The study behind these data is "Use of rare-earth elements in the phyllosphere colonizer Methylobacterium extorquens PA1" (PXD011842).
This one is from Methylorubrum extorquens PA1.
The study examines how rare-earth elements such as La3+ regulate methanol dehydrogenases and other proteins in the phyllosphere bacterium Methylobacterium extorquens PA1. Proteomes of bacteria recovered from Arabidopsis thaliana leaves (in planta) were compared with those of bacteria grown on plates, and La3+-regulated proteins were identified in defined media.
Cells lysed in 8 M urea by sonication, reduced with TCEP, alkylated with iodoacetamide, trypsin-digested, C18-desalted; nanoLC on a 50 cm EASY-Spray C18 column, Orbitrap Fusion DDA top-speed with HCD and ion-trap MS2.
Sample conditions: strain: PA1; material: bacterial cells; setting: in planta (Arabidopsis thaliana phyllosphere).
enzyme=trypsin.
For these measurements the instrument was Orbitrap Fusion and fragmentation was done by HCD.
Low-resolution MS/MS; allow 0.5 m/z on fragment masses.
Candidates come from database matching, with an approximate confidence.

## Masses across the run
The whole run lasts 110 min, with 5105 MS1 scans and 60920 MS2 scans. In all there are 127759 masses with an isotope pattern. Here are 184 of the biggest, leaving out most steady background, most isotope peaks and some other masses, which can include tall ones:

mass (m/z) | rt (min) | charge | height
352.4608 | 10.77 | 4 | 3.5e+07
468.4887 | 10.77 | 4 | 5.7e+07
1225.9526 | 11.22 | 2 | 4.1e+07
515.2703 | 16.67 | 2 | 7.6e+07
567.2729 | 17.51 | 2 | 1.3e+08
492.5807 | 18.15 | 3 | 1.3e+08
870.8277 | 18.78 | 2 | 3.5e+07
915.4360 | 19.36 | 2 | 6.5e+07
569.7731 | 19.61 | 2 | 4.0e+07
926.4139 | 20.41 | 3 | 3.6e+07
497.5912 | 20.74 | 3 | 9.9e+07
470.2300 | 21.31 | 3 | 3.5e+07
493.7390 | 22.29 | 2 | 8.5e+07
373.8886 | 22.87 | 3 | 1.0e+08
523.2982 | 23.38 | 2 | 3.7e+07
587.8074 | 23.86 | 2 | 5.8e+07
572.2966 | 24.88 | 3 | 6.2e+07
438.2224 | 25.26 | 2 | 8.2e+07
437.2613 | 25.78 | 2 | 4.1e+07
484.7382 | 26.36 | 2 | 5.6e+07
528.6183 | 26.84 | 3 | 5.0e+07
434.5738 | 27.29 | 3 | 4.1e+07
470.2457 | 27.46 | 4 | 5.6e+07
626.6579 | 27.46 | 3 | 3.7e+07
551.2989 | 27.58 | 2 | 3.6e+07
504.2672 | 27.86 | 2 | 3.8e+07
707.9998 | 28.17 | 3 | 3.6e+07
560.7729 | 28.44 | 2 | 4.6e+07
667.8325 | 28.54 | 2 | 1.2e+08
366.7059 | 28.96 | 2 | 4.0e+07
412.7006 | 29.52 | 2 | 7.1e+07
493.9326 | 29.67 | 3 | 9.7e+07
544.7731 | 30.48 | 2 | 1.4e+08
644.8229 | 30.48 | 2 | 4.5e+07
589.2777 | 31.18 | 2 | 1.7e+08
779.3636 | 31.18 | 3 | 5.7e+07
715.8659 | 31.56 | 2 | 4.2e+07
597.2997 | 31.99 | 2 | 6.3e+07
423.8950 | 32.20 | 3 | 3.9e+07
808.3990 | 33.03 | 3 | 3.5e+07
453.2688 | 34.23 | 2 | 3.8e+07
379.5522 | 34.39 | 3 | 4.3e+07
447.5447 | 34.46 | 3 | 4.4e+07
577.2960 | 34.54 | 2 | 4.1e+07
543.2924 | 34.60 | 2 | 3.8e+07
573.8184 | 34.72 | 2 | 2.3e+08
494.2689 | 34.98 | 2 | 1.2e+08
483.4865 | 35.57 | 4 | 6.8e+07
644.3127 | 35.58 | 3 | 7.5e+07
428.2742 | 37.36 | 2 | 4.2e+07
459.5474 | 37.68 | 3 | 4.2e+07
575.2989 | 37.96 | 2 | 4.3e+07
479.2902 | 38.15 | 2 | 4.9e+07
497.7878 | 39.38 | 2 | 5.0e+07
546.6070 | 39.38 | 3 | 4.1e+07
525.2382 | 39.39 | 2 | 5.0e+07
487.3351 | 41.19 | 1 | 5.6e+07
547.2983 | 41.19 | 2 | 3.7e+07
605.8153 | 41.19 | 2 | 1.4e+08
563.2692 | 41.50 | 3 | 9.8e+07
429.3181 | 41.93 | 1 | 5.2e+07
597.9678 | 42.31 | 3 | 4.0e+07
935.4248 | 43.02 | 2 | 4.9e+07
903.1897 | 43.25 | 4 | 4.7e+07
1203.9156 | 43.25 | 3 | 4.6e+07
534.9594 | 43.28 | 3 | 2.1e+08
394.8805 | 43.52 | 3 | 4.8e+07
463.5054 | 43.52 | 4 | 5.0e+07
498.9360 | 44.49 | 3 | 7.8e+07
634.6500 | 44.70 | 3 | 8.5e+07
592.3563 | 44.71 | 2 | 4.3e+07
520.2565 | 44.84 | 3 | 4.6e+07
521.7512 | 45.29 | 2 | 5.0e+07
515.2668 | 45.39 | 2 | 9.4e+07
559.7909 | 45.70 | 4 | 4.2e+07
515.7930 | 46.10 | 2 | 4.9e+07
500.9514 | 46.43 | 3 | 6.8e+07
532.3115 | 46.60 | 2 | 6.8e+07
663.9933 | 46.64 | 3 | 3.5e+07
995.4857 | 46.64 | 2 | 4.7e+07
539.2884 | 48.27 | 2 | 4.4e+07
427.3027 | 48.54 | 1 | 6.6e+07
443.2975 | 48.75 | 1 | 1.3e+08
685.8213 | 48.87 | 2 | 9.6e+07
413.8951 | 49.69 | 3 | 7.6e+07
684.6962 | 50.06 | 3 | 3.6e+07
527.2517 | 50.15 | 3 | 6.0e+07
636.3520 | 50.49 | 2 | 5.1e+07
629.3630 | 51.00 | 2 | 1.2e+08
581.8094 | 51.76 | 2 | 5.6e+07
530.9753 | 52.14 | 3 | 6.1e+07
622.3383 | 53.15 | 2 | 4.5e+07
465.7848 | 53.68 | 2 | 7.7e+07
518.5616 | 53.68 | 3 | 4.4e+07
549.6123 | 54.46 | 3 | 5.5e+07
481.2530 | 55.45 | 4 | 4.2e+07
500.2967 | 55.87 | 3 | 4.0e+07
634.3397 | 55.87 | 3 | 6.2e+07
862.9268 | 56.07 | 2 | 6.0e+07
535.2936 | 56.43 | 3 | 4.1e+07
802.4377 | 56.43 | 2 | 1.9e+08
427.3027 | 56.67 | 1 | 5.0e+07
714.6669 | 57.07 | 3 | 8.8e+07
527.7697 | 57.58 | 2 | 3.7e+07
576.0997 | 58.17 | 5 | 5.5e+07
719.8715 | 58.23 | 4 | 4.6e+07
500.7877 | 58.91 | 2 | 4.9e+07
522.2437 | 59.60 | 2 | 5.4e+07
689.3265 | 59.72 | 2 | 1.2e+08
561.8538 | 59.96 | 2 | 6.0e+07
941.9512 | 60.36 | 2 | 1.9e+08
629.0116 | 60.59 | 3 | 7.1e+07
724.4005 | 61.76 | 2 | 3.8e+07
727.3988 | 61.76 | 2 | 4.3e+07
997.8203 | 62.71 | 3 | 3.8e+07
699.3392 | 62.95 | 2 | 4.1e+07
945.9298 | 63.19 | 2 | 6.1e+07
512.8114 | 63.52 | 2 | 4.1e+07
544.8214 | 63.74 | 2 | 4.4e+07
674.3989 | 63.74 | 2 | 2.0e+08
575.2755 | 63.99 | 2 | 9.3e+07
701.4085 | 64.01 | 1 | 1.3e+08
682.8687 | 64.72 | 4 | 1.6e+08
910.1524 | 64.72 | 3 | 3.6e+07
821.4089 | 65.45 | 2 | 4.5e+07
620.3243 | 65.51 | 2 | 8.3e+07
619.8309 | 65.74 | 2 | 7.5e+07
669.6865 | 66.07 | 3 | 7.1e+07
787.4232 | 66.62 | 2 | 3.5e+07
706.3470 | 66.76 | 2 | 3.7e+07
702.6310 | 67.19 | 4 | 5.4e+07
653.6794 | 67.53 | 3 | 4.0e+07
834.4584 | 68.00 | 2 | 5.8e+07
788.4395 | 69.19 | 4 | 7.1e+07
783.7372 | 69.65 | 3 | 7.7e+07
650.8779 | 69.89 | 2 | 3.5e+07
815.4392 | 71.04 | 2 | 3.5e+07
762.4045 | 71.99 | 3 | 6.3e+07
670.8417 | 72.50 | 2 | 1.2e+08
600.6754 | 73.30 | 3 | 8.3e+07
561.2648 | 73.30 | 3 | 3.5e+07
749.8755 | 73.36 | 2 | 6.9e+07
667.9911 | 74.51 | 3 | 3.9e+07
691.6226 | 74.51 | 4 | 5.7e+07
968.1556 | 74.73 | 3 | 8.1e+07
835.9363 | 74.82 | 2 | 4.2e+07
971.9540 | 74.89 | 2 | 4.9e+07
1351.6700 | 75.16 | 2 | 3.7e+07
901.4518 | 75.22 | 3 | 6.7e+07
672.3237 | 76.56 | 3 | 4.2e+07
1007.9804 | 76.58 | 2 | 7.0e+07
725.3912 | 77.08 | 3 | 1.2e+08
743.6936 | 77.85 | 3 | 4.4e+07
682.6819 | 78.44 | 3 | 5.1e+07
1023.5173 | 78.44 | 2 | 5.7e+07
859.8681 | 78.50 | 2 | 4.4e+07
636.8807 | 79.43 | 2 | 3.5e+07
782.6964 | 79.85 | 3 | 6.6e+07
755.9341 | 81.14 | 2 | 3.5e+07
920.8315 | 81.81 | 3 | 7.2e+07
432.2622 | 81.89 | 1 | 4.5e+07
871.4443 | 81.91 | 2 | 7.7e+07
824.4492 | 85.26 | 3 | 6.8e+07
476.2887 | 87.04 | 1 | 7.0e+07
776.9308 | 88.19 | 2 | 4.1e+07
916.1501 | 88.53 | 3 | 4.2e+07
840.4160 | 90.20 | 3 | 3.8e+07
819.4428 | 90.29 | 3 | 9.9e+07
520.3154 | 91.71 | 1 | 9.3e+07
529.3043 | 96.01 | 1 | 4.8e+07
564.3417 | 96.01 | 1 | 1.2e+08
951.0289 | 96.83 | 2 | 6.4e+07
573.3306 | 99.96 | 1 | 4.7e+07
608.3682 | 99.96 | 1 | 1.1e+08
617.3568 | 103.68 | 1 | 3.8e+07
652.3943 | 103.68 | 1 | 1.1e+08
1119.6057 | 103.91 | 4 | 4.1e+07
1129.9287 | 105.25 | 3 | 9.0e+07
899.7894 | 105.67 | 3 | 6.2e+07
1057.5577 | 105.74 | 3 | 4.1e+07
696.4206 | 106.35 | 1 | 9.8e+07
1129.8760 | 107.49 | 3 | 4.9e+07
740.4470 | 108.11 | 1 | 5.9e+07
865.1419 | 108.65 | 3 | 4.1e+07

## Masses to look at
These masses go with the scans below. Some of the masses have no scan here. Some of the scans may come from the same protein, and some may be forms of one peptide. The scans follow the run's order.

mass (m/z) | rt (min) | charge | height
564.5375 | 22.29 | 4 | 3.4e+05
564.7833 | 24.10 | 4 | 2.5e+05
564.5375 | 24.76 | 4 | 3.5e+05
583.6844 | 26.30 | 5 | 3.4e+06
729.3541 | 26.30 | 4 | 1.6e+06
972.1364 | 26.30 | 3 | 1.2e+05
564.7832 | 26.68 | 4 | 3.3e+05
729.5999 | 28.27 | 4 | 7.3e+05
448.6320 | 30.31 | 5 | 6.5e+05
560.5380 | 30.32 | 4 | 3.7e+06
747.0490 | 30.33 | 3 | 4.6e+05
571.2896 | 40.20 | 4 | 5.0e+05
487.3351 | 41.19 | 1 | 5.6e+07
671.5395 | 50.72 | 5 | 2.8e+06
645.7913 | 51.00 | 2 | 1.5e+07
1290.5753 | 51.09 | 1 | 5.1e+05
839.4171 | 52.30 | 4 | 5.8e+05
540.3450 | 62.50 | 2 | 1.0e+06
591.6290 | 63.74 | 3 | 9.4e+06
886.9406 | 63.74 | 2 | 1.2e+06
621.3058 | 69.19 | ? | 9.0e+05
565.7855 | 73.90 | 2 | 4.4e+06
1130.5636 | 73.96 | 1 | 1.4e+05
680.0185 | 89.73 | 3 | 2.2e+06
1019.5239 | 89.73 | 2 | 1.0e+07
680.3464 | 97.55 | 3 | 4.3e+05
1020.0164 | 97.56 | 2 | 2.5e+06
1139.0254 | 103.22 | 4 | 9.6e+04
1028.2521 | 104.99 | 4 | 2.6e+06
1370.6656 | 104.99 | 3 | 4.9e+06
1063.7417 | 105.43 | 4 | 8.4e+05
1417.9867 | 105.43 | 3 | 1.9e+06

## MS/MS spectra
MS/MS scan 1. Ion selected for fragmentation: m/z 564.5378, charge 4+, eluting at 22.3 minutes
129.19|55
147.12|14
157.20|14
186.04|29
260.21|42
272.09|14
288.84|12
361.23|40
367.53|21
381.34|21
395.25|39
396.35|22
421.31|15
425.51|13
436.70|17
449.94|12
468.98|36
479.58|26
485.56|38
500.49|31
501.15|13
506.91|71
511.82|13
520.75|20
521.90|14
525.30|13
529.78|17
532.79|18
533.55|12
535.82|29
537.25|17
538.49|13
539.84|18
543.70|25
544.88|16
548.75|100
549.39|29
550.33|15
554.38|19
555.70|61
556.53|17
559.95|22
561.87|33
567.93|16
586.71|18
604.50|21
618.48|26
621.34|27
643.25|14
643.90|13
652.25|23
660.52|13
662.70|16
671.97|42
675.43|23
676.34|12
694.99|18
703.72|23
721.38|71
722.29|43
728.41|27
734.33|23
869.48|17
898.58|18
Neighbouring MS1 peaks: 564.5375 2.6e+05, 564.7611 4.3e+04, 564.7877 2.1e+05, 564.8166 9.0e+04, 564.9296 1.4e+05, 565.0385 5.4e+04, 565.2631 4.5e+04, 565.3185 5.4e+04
Candidates, best first:
#1 RPVIEGHM[+15.9949]GELNGKPSTMTGK (confidence 0.99)
Annotation: a1 or y1-H2O (129.19) | y1 (147.12) | y7++ (361.23) | b7++ (395.25) | b8++ (468.98) | y5 (537.25) | b10++ (561.87) | b11++ (618.48) | b6 (652.25) | y13++ (660.52) | b12++ (675.43) | y7 (721.38) | y7 M+1 (722.29)

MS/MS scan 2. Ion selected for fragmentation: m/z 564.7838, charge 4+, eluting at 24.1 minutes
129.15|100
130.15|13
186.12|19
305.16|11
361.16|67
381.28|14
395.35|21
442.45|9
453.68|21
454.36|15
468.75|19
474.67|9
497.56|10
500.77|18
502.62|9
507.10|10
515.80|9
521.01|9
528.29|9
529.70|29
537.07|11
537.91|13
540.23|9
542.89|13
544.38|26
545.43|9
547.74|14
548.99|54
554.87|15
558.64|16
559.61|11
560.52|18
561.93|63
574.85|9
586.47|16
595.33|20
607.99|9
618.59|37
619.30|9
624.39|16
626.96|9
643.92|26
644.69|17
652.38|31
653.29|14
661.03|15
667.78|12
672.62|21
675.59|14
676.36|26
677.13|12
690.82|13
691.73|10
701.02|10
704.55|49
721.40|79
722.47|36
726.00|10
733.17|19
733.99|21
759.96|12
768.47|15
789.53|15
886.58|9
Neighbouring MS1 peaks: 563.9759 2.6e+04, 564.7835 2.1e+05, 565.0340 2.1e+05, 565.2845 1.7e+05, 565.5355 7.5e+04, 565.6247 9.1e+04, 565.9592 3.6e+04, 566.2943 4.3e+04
Against scan 1, this peptide measures about 0.98 Da heavier. The peaks in common include that scan's b6, b7++, b8++, b10++, b11++, y7 and y7++.
Candidates, best first:
#1 RPVIEGHM[+15.9949]GELN[+0.9840]GKPSTMTGK (confidence 0.90)
Annotation: a1 or y1-H2O (129.15) | y2-H2O (186.12) | y3 (305.16) | y7++ (361.16) | b7++ (395.35) | b8++ (468.75) | prec-H2O++++ (560.52) | b10++ (561.93) | b5 (595.33) | b11++ (618.59) | y6 (624.39) | b6 (652.38) | b6 M+1 (653.29) | y13++ (661.03) | b13++ (704.55) | y7 (721.40) | y7 M+1 (722.47) | b14++ (768.47) | b7 (789.53)

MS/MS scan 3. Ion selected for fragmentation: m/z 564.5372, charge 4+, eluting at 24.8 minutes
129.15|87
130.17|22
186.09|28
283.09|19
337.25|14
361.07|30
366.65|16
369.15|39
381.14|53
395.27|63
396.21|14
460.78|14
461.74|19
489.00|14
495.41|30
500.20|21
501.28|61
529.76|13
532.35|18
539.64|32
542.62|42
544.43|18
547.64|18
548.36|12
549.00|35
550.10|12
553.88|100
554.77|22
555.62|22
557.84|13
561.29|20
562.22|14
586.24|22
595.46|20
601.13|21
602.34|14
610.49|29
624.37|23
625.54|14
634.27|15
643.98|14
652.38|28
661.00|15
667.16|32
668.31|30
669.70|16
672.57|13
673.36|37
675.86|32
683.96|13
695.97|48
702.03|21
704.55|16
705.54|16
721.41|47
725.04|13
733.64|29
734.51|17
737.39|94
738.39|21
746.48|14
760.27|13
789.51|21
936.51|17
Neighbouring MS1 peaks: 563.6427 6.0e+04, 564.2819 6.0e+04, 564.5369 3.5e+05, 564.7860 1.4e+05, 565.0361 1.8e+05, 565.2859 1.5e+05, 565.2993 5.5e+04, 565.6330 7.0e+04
Against scan 2, this peptide measures about 0.99 Da lighter. Shared peaks include that scan's b5, b6, b7 and b7++.
Candidates, best first:
#1 RPVIEGHMGELNGKPSTM[+15.9949]TGK (confidence 0.99)
Annotation: a1 or y1-H2O (129.15) | y2-H2O (186.09) | y7++ (369.15) | b7++ (395.27) | b8++ (460.78) | y9++ (461.74) | b15+++ (539.64) | b10++ (553.88) | b5 (595.46) | b11++ (610.49) | b6 (652.38) | b12++ (667.16) | b13++ (695.97) | y7 (737.39) | y7 M+1 (738.39) | b14++ (760.27) | b7 (789.51)

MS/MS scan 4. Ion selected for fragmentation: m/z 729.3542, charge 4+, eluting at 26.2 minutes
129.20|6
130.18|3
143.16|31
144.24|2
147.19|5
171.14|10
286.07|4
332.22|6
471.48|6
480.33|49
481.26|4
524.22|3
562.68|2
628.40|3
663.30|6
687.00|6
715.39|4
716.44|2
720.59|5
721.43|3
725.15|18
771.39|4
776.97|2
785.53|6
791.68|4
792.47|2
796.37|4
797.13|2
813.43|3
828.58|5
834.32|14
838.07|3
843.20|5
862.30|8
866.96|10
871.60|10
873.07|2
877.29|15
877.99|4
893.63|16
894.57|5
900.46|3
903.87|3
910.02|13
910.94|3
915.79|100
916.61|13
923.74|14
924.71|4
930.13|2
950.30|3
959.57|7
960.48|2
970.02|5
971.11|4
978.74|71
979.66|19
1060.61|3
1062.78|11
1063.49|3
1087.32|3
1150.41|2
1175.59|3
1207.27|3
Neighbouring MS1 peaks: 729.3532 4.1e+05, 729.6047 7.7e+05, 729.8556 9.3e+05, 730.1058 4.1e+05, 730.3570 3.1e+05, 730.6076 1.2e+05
Candidates, best first:
#1 GIDENGRPIYDDANRPGDPAKSEDGKK (confidence 0.99)
Annotation: a2 (143.16) | y1 (147.19) | b2 (171.14) | b3 (286.07) | y3 (332.22) | y9++ (480.33) | y6 (663.30) | y15++ (785.53) | y24+++ (877.29) | y17++ (900.46) | y25+++ (915.79) | b26+++ (923.74) | y9 (959.57) | y9 M+1 (960.48) | b18++ (978.74) | b20++ (1062.78)

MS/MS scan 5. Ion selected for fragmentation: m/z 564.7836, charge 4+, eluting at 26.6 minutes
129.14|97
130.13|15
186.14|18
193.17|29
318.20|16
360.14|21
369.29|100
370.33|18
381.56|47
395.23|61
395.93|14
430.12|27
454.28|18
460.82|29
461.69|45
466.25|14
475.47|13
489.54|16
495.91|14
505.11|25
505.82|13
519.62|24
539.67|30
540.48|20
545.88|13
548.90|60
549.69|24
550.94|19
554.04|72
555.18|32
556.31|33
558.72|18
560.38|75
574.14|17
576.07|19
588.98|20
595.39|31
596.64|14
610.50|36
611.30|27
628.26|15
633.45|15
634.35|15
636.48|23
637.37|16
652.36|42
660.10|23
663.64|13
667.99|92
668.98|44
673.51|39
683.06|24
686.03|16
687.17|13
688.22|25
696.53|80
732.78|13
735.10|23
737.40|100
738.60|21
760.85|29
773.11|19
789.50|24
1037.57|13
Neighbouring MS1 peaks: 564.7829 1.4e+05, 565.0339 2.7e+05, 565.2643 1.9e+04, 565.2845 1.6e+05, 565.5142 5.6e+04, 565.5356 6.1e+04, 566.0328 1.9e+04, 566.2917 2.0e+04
Same precursor as scan 2, but 2 min later. A modification may sit on another residue here, which would move the fragments between the two sites. Recurring here: that scan's b5, b6, b7 and b7++.
Candidates, best first:
#1 RPVIEGHMGELN[+0.9840]GKPSTM[+15.9949]TGK (confidence 0.98)
Annotation: a1 or y1-H2O (129.14) | y2-H2O (186.14) | y7++ (369.29) | b7++ (395.23) | b8++ (460.82) | y9++ (461.69) | b4 (466.25) | b9++ (489.54) | y10++ (519.62) | b10++ (554.04) | prec-H2O++++ (560.38) | y11++ (576.07) | b5 (595.39) | b11++ (610.50) | b6 (652.36) | b12++ (667.99) | b13++ (696.53) | y7 (737.40) | b14++ (760.85) | b7 (789.50) | y10 (1037.57)

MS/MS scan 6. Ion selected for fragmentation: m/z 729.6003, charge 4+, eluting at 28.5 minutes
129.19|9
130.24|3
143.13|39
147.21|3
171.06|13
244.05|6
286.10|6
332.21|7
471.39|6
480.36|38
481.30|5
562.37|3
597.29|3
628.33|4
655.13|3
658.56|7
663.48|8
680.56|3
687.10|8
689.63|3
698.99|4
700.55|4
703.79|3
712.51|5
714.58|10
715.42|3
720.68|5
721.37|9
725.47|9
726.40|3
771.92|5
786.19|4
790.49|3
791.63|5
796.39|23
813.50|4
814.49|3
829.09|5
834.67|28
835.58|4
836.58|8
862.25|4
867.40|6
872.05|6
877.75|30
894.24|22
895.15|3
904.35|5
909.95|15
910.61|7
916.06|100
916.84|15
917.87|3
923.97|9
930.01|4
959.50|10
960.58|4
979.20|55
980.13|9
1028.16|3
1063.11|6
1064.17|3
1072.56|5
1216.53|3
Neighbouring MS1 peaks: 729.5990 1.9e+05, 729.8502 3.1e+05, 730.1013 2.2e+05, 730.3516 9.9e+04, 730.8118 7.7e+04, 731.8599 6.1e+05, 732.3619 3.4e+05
Relative to scan 4, this peptide measures about 0.98 Da heavier. Shared peaks include that scan's b20++, b26+++, y1, y6, y9, y9++, y24+++ and y25+++.
Candidates, best first:
#1 GIDEN[+0.9840]GRPIYDDANRPGDPAKSEDGKK (confidence 0.60)
#2 GIDENGRPIYDDAN[+0.9840]RPGDPAKSEDGKK (confidence 0.20)
Too few site-determining ions to place the modification firmly.
Annotation (top candidate): y1-H2O (129.19) | a2 (143.13) | y1 (147.21) | b2 (171.06) | b3 (286.10) | y9++ (480.36) | y6 (663.48) | y22+++ (796.39) | y23+++ or y16-NH3++ (834.67) | y24+++ (877.75) | y25-H2O+++ (909.95) | y25+++ (916.06) | b26+++ (923.97) | y9 (959.50) | y9 M+1 (960.58) | b18++ (979.20) | b20++ (1063.11)

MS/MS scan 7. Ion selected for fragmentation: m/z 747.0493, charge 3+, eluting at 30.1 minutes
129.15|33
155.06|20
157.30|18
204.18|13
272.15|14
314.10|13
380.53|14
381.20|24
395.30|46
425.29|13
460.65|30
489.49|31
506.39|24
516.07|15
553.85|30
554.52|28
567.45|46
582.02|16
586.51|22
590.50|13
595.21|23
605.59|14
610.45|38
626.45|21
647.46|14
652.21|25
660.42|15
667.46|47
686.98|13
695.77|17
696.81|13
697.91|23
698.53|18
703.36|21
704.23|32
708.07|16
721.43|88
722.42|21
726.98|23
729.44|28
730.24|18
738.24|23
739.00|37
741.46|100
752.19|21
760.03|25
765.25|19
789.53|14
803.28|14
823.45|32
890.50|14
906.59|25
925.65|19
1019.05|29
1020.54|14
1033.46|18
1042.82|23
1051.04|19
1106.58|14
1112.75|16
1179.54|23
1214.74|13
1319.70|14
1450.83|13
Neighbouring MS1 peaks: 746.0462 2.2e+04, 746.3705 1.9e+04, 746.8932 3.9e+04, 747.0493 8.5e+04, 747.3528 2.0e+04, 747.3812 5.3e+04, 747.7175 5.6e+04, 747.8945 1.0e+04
Compared with scan 3, this peptide measures about 15.99 Da lighter. Shared peaks include that scan's b7, b7++, b8++, b10++, b11++, b12++, b13++ and b14++. Moved by the same mass: scan 3's y7 to 721.43.
Candidates, best first:
#1 RPVIEGHMGELNGKPSTMTGK (confidence 0.99)
Annotation: a1 or y1-H2O (129.15) | y2 (204.18) | b7++ (395.30) | y8++ (425.29) | b8++ (460.65) | b9++ (489.49) | b10++ (553.85) | y11++ (567.45) | b5 (595.21) | b11++ (610.45) | y13++ (660.42) | b12++ (667.46) | b13-H2O++ (686.98) | b13++ (695.77) | b20+++ (698.53) | y7-H2O (703.36) | y7 (721.43) | y7 M+1 (722.42) | prec-H2O+++ (741.46) | b14++ (760.03) | b7 (789.53) | y9 (906.59) | y10 (1020.54) | b10 (1106.58) | y13 (1319.70) | y14 (1450.83)

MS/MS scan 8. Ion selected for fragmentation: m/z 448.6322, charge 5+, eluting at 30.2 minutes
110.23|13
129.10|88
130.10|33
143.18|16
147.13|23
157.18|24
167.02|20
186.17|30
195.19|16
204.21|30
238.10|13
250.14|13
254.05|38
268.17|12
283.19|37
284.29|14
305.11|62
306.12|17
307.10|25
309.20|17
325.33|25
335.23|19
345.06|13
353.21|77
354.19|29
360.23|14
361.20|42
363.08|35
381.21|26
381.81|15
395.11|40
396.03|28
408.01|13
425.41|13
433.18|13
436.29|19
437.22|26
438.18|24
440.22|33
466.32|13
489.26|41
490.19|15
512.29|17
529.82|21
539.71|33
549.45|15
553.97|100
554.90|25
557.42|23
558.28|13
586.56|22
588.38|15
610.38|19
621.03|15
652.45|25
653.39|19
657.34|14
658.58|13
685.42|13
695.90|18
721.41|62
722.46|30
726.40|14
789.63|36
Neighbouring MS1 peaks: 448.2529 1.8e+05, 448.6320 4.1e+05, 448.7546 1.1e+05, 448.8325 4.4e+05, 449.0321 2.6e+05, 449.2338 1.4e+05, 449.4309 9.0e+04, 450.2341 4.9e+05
Same neutral mass as scan 7, at another charge and at about the same time. Recurring here: that scan's b7, b9++, b10++, b11++, b13++, y2 and y7.
Candidates, best first:
#1 RPVIEGHMGELNGKPSTMTGK (confidence 0.99)
Annotation: imm H (110.23) | a1 or y1-H2O (129.10) | y1 (147.13) | y2-H2O (186.17) | y2 (204.21) | b2 (254.05) | y3 (305.11) | a3 (325.33) | b3 (353.21) | y7++ (361.20) | y4 (436.29) | b4 (466.32) | b9++ (489.26) | b15+++ (539.71) | b10++ (553.97) | b11++ (610.38) | b6 (652.45) | b13++ (695.90) | y7 (721.41) | y7 M+1 (722.46) | b7 (789.63)

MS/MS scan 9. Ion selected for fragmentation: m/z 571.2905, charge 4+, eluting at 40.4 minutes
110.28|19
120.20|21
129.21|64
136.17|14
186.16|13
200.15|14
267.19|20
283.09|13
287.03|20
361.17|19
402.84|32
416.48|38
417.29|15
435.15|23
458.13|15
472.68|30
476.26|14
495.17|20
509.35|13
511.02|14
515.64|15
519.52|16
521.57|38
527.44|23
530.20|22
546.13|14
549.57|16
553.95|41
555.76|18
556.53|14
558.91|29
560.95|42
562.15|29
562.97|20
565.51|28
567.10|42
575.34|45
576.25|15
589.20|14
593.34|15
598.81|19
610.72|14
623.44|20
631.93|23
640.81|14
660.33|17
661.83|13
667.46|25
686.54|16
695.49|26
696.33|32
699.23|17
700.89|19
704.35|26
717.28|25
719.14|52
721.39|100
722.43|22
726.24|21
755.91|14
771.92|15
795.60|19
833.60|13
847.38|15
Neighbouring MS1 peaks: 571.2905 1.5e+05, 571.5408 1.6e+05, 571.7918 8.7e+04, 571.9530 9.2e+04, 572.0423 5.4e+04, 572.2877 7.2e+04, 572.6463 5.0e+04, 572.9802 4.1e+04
Against scan 8, this peptide measures about 43.01 Da heavier. The peaks in common include that scan's y7. Shifted by that mass, divided by the ion's charge: scan 8's b4 to 509.35, b6 to 695.49, b10++ to 575.34, b15+++ to 553.95.
Candidates, best first:
#1 [+43.0058]-RPVIEGHMGELNGKPSTMTGK (confidence 0.80)
Annotation: y1-H2O (129.21) | y2-H2O (186.16) | b1 (200.15) | b4 (509.35) | y10++ or b9++ (511.02) | b14+++ (521.57) | b15+++ (553.95) | b10++ (575.34) | y12++ or b11++ (631.93) | y13++ or b18+++ (660.33) | b6 (695.49) | y7-NH3 (704.35) | y7 (721.39) | y7 M+1 (722.43) | y14++ (726.24)

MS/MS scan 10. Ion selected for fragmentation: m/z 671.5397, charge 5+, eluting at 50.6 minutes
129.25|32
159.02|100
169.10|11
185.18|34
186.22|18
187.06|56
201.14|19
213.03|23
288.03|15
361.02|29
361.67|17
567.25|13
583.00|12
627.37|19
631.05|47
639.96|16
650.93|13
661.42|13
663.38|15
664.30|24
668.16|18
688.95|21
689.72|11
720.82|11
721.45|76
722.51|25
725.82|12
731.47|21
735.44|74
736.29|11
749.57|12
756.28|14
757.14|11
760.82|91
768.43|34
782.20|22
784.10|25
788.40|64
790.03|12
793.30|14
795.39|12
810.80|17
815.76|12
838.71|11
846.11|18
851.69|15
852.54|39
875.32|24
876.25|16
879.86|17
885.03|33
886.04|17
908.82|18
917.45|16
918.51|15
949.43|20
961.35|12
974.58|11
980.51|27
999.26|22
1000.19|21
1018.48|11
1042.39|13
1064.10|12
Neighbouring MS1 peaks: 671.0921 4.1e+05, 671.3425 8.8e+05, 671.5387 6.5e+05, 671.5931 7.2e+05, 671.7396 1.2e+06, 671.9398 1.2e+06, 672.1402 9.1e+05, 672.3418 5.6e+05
Candidates, best first:
#1 DAETGEVVWKRPVIEGHMGELNGKPSTMTGK (confidence 0.90)
Annotation: y1-H2O (129.25) | imm W (159.02) | b2-H2O (169.10) | b2 (187.06) | a3 or y3-NH3 (288.03) | prec-H2O^5 (668.16) | y7 (721.45) | y7 M+1 (722.51) | y22+++ (790.03) | y24+++ (885.03) | b18++ (1018.48) | y20++ (1042.39)

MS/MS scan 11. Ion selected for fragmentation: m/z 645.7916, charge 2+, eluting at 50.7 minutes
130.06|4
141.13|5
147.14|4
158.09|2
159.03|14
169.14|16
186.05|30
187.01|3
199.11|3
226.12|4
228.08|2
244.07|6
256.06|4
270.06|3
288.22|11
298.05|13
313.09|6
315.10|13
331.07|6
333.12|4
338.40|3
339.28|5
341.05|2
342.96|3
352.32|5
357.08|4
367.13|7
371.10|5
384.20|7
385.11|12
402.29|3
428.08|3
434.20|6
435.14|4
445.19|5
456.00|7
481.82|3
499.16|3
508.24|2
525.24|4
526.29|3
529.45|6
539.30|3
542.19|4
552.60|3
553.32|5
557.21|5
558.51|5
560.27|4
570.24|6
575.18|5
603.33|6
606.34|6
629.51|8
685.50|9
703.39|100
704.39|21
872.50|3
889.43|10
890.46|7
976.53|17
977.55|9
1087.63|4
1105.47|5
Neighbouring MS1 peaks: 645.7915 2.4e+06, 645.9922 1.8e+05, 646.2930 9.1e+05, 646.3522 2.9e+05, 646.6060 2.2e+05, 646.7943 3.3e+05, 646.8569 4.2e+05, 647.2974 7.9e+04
Candidates, best first:
#1 ANESWPGDTWK (confidence 0.99)
Annotation: y1-NH3 (130.06) | y1 (147.14) | a2 (158.09) | imm W (159.03) | b2-NH3 (169.14) | b2 (186.05) | b3-NH3 (298.05) | b3 (315.10) | y2 (333.12) | b4-H2O (384.20) | b4-NH3 (385.11) | b4 (402.29) | y3 (434.20) | b5-H2O (570.24) | y5 (606.34) | b6 or y6-H2O (685.50) | y6 (703.39) | y6 M+1 (704.39) | y7-NH3 (872.50) | y7 (889.43) | y7 M+1 (890.46) | y8 (976.53) | y8 M+1 (977.55) | y9-H2O (1087.63) | y9 (1105.47)

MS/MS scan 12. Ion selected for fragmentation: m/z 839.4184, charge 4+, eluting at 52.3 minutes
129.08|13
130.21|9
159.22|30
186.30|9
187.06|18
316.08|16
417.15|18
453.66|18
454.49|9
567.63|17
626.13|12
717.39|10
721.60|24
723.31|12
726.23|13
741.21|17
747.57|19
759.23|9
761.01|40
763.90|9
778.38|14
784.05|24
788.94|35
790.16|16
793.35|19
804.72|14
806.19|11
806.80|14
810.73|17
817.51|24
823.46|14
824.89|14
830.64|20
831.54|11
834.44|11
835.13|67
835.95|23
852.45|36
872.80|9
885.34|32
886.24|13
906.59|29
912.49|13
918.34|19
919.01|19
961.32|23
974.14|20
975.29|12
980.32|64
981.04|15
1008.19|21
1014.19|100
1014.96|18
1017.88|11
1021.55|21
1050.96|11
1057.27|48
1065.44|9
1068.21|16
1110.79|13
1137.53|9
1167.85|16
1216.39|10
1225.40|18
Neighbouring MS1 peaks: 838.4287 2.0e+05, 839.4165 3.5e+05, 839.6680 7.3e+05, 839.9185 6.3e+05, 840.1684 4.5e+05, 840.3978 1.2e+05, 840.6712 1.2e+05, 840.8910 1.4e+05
Relative to scan 7, this peptide measures about 1115.52 Da heavier. Shared peaks include scan 7's y7 and y9. Moved by the same mass, divided by the ion's charge: that scan's b11++ to 1167.85 (b21++ here), b12++ to 1225.40 (b22++ here).
Candidates, best first:
#1 DAETGEVVWKRPVIEGHMGELN[+0.9840]GKPSTMTGK (confidence 0.98)
Annotation: imm W (159.22) | y2-H2O (186.30) | b3 (316.08) | b4 (417.15) | y7 (721.60) | y21+++ (747.57) | y16++ (823.46) | prec-H2O++++ (835.13) | y23+++ (852.45) | y24+++ (885.34) | y9 (906.59) | y25+++ (918.34) | y27+++ (980.32) | y28+++ (1014.19) | b28+++ or b18++ (1017.88) | y10 (1021.55) | y29+++ (1057.27) | b21++ (1167.85) | b22-H2O++ (1216.39) | b22++ (1225.40)

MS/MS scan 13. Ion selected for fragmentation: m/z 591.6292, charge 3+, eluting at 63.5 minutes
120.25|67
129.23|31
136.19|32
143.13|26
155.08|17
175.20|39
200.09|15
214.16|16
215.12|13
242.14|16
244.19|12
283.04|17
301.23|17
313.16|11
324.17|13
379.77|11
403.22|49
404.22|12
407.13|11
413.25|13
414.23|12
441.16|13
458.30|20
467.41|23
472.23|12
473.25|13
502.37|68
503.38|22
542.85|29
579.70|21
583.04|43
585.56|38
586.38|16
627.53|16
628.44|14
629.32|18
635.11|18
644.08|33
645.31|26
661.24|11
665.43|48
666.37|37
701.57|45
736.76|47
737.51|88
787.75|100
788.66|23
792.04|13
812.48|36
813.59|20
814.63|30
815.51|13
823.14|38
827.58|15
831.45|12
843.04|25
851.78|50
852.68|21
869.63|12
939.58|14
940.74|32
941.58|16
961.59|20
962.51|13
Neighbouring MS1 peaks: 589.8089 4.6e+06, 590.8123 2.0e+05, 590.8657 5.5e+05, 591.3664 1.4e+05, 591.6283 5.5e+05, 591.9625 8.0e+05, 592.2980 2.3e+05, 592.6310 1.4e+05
Candidates, best first:
#1 AGATADRNGFFYVLDR (confidence 0.99)
Annotation: imm F (120.25) | b2 (129.23) | imm Y (136.19) | y1 (175.20) | b3 (200.09) | b4 (301.23) | y3 (403.22) | y3 M+1 (404.22) | y4 (502.37) | y4 M+1 (503.38) | b12-H2O++ (627.53) | y10++ (644.08) | y5 (665.43) | y11++ (701.57) | y12++ (736.76) | y13++ (787.75) | y6 (812.48) | y6 M+1 (813.59) | y14++ (823.14) | y15++ (851.78) | b10 (961.59) | b10 M+1 (962.51)

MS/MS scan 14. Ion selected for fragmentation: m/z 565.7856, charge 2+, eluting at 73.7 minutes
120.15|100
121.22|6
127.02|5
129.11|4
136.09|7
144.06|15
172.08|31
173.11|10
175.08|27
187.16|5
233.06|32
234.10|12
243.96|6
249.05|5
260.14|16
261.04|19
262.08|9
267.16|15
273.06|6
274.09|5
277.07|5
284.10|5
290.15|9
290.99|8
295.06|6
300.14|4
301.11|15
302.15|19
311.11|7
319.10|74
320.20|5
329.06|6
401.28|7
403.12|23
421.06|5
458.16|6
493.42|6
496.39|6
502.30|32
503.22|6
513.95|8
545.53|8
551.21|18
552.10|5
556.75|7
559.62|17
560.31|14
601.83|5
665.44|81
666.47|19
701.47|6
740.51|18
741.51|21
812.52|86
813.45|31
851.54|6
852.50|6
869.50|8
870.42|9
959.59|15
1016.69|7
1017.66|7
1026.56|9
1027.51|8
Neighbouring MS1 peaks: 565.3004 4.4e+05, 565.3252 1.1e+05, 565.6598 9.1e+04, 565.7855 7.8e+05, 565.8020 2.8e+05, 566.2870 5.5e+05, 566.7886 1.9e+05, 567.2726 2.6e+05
Against scan 13, the neutral mass is about 642.31 Da lighter. The peaks in common include scan 13's y1, y3, y4, y5 and y6. Shifted by that mass: that scan's b10 to 319.10 (b3 here).
Candidates, best first:
#1 NGFFYVLDR (confidence 0.99)
Annotation: imm F (120.15) | imm Y (136.09) | a2 (144.06) | b2 (172.08) | y1 (175.08) | y2-NH3 (273.06) | y2 (290.15) | b3-H2O (301.11) | b3-NH3 (302.15) | b3 (319.10) | y3 (403.12) | y4 (502.30) | y4 M+1 (503.22) | prec-H2O++ (556.75) | y5 (665.44) | y5 M+1 (666.47) | y6 (812.52) | y6 M+1 (813.45) | y7 (959.59) | y8 (1016.69)

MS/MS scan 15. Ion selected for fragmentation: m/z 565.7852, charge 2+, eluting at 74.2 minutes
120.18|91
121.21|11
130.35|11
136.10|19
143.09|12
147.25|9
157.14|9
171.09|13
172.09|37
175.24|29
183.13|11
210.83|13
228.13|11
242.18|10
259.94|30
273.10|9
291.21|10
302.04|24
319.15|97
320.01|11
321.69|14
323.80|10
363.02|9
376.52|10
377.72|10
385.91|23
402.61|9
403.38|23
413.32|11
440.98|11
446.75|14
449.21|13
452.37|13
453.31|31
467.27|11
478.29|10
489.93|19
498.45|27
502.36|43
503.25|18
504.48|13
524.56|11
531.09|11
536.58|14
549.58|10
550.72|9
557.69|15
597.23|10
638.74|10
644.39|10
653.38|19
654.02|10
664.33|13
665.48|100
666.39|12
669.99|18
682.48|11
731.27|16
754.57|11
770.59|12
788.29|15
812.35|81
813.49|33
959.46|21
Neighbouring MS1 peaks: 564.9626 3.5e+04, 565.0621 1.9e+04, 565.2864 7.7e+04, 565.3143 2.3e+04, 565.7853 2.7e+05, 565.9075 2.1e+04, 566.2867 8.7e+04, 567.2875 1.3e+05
The same precursor as scan 14 and at about the same time. Recurring here: scan 14's b2, b3, y1, y3, y4, y5, y6 and y7.
Candidates, best first:
#1 NGFFYVLDR (confidence 0.99)
Annotation: imm F (120.18) | imm Y (136.10) | y1-H2O (157.14) | b2 (172.09) | y1 (175.24) | a3 (291.21) | b3-NH3 (302.04) | b3 (319.15) | y3 (403.38) | b4-NH3 (449.21) | y4 (502.36) | y4 M+1 (503.25) | y5 (665.48) | y5 M+1 (666.39) | y6 (812.35) | y6 M+1 (813.49) | y7 (959.46)

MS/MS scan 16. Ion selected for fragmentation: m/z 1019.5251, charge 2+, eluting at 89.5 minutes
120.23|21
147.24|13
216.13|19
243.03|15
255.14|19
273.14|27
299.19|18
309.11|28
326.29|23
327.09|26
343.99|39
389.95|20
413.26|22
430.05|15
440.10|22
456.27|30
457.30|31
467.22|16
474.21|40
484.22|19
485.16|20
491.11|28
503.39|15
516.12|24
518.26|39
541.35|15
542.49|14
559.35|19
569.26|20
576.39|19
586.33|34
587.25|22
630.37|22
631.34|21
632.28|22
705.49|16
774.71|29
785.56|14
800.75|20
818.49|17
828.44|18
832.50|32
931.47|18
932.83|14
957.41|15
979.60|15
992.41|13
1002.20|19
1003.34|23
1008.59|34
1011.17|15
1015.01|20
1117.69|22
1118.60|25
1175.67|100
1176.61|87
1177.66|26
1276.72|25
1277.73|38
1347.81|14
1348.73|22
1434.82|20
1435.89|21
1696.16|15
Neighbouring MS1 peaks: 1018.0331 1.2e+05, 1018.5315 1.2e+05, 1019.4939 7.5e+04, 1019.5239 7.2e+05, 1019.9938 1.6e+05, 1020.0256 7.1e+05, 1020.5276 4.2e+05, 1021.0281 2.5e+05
Candidates, best first:
#1 TNGAFLSATPFVSNINWAK (confidence 0.99)
Annotation: imm F (120.23) | y1 (147.24) | b2 (216.13) | b3-H2O (255.14) | b3 (273.14) | b4-H2O (326.29) | b4-NH3 (327.09) | b4 (343.99) | b5-NH3 (474.21) | b5 (491.11) | y4 (518.26) | a6 (576.39) | b6-H2O (586.33) | y5 (631.34) | y14++ (774.71) | y7 (832.50) | y8 (931.47) | y10 (1175.67) | y10 M+1 (1176.61) | y11 (1276.72) | y12 (1347.81) | y13 (1434.82) | y13 M+1 (1435.89)

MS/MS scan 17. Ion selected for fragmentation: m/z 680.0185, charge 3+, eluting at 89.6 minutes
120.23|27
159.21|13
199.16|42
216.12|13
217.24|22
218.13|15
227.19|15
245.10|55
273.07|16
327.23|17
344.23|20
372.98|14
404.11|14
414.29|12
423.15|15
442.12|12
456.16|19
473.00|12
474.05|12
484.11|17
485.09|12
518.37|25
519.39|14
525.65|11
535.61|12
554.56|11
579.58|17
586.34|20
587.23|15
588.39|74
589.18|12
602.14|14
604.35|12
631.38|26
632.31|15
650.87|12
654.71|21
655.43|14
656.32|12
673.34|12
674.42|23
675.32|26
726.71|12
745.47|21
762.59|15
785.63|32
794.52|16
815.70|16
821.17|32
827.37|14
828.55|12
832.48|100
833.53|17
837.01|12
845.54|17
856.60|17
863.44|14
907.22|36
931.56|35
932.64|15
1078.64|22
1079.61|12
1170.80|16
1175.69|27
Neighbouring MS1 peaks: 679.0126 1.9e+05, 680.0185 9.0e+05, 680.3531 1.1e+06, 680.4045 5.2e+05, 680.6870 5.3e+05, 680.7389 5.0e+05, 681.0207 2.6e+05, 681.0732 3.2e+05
Same neutral mass as scan 16, in a different charge state and at about the same time. Shared peaks include scan 16's b2, b4, y4, y5, y7, y8 and y10.
Candidates, best first:
#1 TNGAFLSATPFVSNINWAK (confidence 0.99)
Annotation: imm F (120.23) | imm W (159.21) | b2-NH3 (199.16) | b2 (216.12) | a3 (245.10) | b4-NH3 (327.23) | b4 (344.23) | y4 (518.37) | b11++ (554.56) | b6-H2O (586.34) | y10++ (588.39) | b6 (604.35) | y5 (631.38) | y6 (745.47) | y7 (832.48) | y7 M+1 (833.53) | b9 (863.44) | y8 (931.56) | y8 M+1 (932.64) | y9 (1078.64) | y9 M+1 (1079.61) | y10 (1175.69)

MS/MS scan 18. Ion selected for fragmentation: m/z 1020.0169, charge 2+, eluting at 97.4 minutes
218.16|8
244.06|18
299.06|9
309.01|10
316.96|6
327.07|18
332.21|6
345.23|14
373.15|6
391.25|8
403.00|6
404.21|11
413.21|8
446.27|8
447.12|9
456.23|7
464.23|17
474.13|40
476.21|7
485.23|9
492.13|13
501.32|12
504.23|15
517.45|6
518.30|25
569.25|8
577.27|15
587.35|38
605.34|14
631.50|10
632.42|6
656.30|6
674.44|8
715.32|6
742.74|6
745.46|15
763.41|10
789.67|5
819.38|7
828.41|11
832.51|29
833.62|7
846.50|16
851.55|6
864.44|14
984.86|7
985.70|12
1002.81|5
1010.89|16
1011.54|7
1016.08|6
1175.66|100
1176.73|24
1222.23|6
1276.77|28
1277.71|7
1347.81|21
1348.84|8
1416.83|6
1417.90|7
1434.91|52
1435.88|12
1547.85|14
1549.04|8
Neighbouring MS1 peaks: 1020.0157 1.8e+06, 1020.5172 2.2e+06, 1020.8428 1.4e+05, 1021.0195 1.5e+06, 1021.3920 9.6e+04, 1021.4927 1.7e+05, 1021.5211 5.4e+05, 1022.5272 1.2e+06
Relative to scan 16, this peptide measures about 0.98 Da heavier. Shared peaks include scan 16's y4, y5, y7, y10, y11, y12 and y13.
Candidates, best first:
#1 TN[+0.9840]GAFLSATPFVSNINWAK (confidence 0.95)
Annotation: y2 (218.16) | b4-H2O (327.07) | b4 (345.23) | y3 (404.21) | a5 (464.23) | b5-H2O (474.13) | b5 (492.13) | y4-NH3 (501.32) | y4 (518.30) | a6 (577.27) | b6-H2O (587.35) | b6 (605.34) | y5 (631.50) | b7-H2O or y12++ (674.44) | y6 (745.46) | b8 (763.41) | y7 (832.51) | y7 M+1 (833.62) | b9-H2O (846.50) | b9 (864.44) | prec-H2O++ (1010.89) | y10 (1175.66) | y10 M+1 (1176.73) | y11 (1276.77) | y12 (1347.81) | y12 M+1 (1348.84) | y13-H2O (1416.83) | y13-NH3 (1417.90) | y13 (1434.91) | y13 M+1 (1435.88) | y14 (1547.85) | y14 M+1 (1549.04)

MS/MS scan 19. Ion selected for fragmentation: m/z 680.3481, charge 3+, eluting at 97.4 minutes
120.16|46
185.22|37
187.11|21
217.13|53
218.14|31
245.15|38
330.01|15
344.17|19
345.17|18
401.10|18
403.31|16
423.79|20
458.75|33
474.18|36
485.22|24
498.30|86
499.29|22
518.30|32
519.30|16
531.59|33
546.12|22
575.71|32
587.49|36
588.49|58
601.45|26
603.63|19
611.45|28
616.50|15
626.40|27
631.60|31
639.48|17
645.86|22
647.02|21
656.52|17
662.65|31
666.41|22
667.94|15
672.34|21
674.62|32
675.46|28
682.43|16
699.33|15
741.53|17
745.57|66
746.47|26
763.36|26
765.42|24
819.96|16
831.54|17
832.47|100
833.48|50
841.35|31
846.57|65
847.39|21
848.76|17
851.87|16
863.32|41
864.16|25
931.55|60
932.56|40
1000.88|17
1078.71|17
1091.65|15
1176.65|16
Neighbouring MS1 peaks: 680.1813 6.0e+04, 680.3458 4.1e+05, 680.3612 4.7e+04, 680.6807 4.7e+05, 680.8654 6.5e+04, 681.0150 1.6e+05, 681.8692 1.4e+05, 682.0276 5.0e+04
Same neutral mass as scan 18, at another charge and at about the same time. The peaks in common include that scan's b8, y4, y6 and y7.
Candidates, best first:
#1 TN[+0.9840]GAFLSATPFVSNINWAK (confidence 0.98)
Annotation: imm F (120.16) | b2 (217.13) | b9-H2O++ (423.79) | y4 (518.30) | y10++ (588.49) | y6 (745.57) | y6 M+1 (746.47) | b8 (763.36) | y14-H2O++ (765.42) | y7 (832.47) | y7 M+1 (833.48) | y8 (931.55) | y8 M+1 (932.56) | y9 (1078.71)

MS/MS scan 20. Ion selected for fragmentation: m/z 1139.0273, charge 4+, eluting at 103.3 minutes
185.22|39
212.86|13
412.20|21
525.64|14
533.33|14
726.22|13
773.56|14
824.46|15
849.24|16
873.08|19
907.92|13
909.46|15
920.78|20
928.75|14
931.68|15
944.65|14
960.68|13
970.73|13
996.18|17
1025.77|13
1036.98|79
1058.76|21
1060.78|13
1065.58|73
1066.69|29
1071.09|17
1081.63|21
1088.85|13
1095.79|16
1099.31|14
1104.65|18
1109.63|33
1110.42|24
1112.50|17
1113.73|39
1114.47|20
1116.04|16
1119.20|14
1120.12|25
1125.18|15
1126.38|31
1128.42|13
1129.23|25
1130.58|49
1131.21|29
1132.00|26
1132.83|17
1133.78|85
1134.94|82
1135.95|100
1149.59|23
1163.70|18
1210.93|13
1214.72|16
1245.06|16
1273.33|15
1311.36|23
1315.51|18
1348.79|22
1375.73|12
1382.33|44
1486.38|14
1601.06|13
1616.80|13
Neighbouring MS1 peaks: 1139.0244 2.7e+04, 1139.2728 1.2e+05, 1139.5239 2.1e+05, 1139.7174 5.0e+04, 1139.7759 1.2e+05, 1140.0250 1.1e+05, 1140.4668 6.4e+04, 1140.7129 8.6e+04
Candidates, best first:
#1 LAINPDNGEIVWGFQTTPHDGWDYDGVNEFVPFDMQKDGK at M+1 (confidence 0.55)
Annotation: b2 (185.22) | b4 (412.20) | y9++ (533.33) | y27+++ (1058.76) | y9 (1065.58) | y9 M+1 (1066.69) | y23++ or y35+++ (1348.79)

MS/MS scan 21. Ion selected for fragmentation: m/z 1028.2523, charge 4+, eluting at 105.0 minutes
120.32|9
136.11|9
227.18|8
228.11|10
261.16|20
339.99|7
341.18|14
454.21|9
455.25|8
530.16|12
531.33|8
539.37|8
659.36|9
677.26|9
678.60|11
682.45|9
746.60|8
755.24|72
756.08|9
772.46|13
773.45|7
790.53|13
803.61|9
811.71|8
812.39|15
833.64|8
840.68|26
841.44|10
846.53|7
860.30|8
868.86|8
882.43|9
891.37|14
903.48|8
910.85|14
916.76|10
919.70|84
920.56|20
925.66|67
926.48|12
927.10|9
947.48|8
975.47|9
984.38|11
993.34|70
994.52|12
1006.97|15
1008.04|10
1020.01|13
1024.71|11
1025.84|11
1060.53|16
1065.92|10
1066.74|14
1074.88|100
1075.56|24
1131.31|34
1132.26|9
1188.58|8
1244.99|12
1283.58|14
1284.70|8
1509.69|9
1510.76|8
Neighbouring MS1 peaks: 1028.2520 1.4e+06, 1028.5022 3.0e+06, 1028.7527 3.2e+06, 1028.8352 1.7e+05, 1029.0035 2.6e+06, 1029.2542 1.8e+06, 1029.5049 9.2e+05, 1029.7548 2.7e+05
Candidates, best first:
#1 FGGGATWLGGTYDPELNLIYFGTGNPGPWNSALRPGDNK (confidence 0.90)
Annotation: imm Y (136.11) | y2 (261.16) | y5 (530.16) | b7-H2O (659.36) | b7 (677.26) | y14++ or b15++ (755.24) | b8-H2O (772.46) | b8-H2O M+1 (773.45) | b8 (790.53) | y16++ (840.68) | y18++ (919.70) | b18++ (925.66) | y19++ (993.34) | y20++ (1074.88) | y21++ (1131.31) | y23++ or b24++ (1244.99) | b13 (1283.58) | b13 M+1 (1284.70) | b15 (1509.69) | b15 M+1 (1510.76)

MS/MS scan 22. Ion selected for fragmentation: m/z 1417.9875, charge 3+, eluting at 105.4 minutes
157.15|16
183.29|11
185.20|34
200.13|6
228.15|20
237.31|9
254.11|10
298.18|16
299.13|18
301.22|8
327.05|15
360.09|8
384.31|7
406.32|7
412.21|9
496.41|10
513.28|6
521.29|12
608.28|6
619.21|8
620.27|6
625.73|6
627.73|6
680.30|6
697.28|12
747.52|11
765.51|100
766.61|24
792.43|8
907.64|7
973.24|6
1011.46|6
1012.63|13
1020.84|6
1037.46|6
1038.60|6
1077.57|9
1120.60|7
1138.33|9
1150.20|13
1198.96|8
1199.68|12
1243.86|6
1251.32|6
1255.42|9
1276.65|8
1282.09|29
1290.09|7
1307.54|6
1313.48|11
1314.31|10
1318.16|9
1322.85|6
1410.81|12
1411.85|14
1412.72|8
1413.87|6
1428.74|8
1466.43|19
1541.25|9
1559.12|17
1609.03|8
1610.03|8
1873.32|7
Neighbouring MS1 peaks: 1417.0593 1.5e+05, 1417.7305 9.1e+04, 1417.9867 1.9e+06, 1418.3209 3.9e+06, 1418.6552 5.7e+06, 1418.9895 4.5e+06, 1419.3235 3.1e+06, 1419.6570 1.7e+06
Candidates, best first:
#1 LAINPDNGEIVWGFQTTPHDGWDYDGVNEFVPFDMQK (confidence 0.90)
Annotation: a2 (157.15) | b2 (185.20) | b3 (298.18) | a4 (384.31) | y3 (406.32) | b4 (412.21) | y4 (521.29) | y10++ (627.73) | y6-H2O (747.52) | y6 (765.51) | y6 M+1 (766.61) | y8 (1011.46) | y19++ (1150.20) | y20++ (1198.96) | b12 (1322.85) | y12 (1410.81) | y26++ (1559.12)

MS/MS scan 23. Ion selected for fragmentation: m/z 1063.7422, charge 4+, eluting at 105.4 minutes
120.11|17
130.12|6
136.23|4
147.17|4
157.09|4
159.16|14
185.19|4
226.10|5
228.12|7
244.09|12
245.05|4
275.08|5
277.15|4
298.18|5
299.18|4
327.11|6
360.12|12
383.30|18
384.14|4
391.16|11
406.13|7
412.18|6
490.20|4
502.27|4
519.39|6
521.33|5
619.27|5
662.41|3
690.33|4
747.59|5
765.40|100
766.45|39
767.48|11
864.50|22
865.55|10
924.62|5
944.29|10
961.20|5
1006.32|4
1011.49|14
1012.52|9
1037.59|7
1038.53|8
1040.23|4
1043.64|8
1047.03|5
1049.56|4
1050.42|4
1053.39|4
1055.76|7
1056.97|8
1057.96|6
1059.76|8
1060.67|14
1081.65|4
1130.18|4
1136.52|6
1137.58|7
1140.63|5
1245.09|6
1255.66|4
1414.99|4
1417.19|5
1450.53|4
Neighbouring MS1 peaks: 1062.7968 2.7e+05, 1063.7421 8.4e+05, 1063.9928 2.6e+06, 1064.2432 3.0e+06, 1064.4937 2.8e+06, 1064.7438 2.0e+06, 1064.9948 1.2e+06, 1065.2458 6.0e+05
Same neutral mass as scan 22, in a different charge state and at about the same time. Shared peaks include that scan's b2, b3, b4, y3, y4, y6 and y8.
Candidates, best first:
#1 LAINPDNGEIVWGFQTTPHDGWDYDGVNEFVPFDMQK (confidence 0.90)
Annotation: imm F (120.11) | y1-NH3 (130.12) | imm Y (136.23) | y1 (147.17) | a2 (157.09) | imm W (159.16) | b2 (185.19) | y2 (275.08) | b3 (298.18) | y6++ (383.30) | y3 (406.13) | b4 (412.18) | y4 (521.33) | y6 (765.40) | y6 M+1 (766.45) | y7 (864.50) | y7 M+1 (865.55) | b9 (924.62) | y8 (1011.49) | y8 M+1 (1012.52) | b10 (1037.59) | y18++ (1081.65) | b11 (1136.52) | y9 (1140.63)

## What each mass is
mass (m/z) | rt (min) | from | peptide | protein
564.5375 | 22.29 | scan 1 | RPVIEGHM[+15.9949]GELNGKPSTMTGK | Dehydrogenase (A0A1S1P2Q2)
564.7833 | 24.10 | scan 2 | RPVIEGHM[+15.9949]GELN[+0.9840]GKPSTMTGK | Dehydrogenase (A0A1S1P2Q2)
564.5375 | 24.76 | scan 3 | RPVIEGHMGELNGKPSTM[+15.9949]TGK | Dehydrogenase (A0A1S1P2Q2)
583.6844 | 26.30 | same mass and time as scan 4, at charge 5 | GIDENGRPIYDDANRPGDPAKSEDGKK | Dehydrogenase (A0A1S1P2Q2)
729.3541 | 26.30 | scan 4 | GIDENGRPIYDDANRPGDPAKSEDGKK | Dehydrogenase (A0A1S1P2Q2)
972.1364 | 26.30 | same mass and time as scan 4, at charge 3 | GIDENGRPIYDDANRPGDPAKSEDGKK | Dehydrogenase (A0A1S1P2Q2)
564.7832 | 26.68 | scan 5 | RPVIEGHMGELN[+0.9840]GKPSTM[+15.9949]TGK | Dehydrogenase (A0A1S1P2Q2)
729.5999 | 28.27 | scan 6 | GIDEN[+0.9840]GRPIYDDANRPGDPAKSEDGKK (uncertain) | Dehydrogenase (A0A1S1P2Q2), if the peptide is right
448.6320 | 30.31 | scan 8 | RPVIEGHMGELNGKPSTMTGK | Dehydrogenase (A0A1S1P2Q2)
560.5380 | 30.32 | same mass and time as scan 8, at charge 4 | RPVIEGHMGELNGKPSTMTGK | Dehydrogenase (A0A1S1P2Q2)
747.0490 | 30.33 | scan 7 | RPVIEGHMGELNGKPSTMTGK | Dehydrogenase (A0A1S1P2Q2)
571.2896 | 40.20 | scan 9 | [+43.0058]-RPVIEGHMGELNGKPSTMTGK (uncertain) | Dehydrogenase (A0A1S1P2Q2), if the peptide is right
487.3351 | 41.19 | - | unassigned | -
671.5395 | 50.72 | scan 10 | DAETGEVVWKRPVIEGHMGELNGKPSTMTGK | Dehydrogenase (A0A1S1P2Q2)
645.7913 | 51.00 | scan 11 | ANESWPGDTWK | Dehydrogenase (A0A1S1P2Q2)
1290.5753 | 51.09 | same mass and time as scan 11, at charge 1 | ANESWPGDTWK | Dehydrogenase (A0A1S1P2Q2)
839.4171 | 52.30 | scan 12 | DAETGEVVWKRPVIEGHMGELN[+0.9840]GKPSTMTGK | Dehydrogenase (A0A1S1P2Q2)
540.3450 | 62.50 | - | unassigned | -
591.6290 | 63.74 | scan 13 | AGATADRNGFFYVLDR | Dehydrogenase (A0A1S1P2Q2)
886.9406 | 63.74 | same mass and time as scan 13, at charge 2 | AGATADRNGFFYVLDR | Dehydrogenase (A0A1S1P2Q2)
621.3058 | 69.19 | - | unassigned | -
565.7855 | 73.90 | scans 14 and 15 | NGFFYVLDR | Dehydrogenase (A0A1S1P2Q2)
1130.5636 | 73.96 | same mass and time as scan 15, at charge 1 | NGFFYVLDR | Dehydrogenase (A0A1S1P2Q2)
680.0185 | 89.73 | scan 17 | TNGAFLSATPFVSNINWAK | Dehydrogenase (A0A1S1P2Q2)
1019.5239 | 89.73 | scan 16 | TNGAFLSATPFVSNINWAK | Dehydrogenase (A0A1S1P2Q2)
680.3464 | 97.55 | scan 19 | TN[+0.9840]GAFLSATPFVSNINWAK | Dehydrogenase (A0A1S1P2Q2)
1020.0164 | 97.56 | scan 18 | TN[+0.9840]GAFLSATPFVSNINWAK | Dehydrogenase (A0A1S1P2Q2)
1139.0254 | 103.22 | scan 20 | LAINPDNGEIVWGFQTTPHDGWDYDGVNEFVPFDMQKDGK at M+1 (uncertain) | Dehydrogenase (A0A1S1P2Q2), if the peptide is right
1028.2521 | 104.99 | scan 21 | FGGGATWLGGTYDPELNLIYFGTGNPGPWNSALRPGDNK | Dehydrogenase (A0A1S1P2Q2)
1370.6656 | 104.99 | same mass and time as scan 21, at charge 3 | FGGGATWLGGTYDPELNLIYFGTGNPGPWNSALRPGDNK | Dehydrogenase (A0A1S1P2Q2)
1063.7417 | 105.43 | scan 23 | LAINPDNGEIVWGFQTTPHDGWDYDGVNEFVPFDMQK | Dehydrogenase (A0A1S1P2Q2)
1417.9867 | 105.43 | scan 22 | LAINPDNGEIVWGFQTTPHDGWDYDGVNEFVPFDMQK | Dehydrogenase (A0A1S1P2Q2)

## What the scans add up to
- Scans 1, 2, 3, 4, 5, 7, 8, 10, 11, 12, 13, 14, 15, 16, 17, 18, 19, 21, 22 and 23: 9 peptides of Dehydrogenase (BK022_18175, A0A1S1P2Q2, Methylorubrum extorquens). These scans cover residues 209-289, 295-331 and 338-399 of its 587 residues. Scans 6, 9 and 20 may belong here too.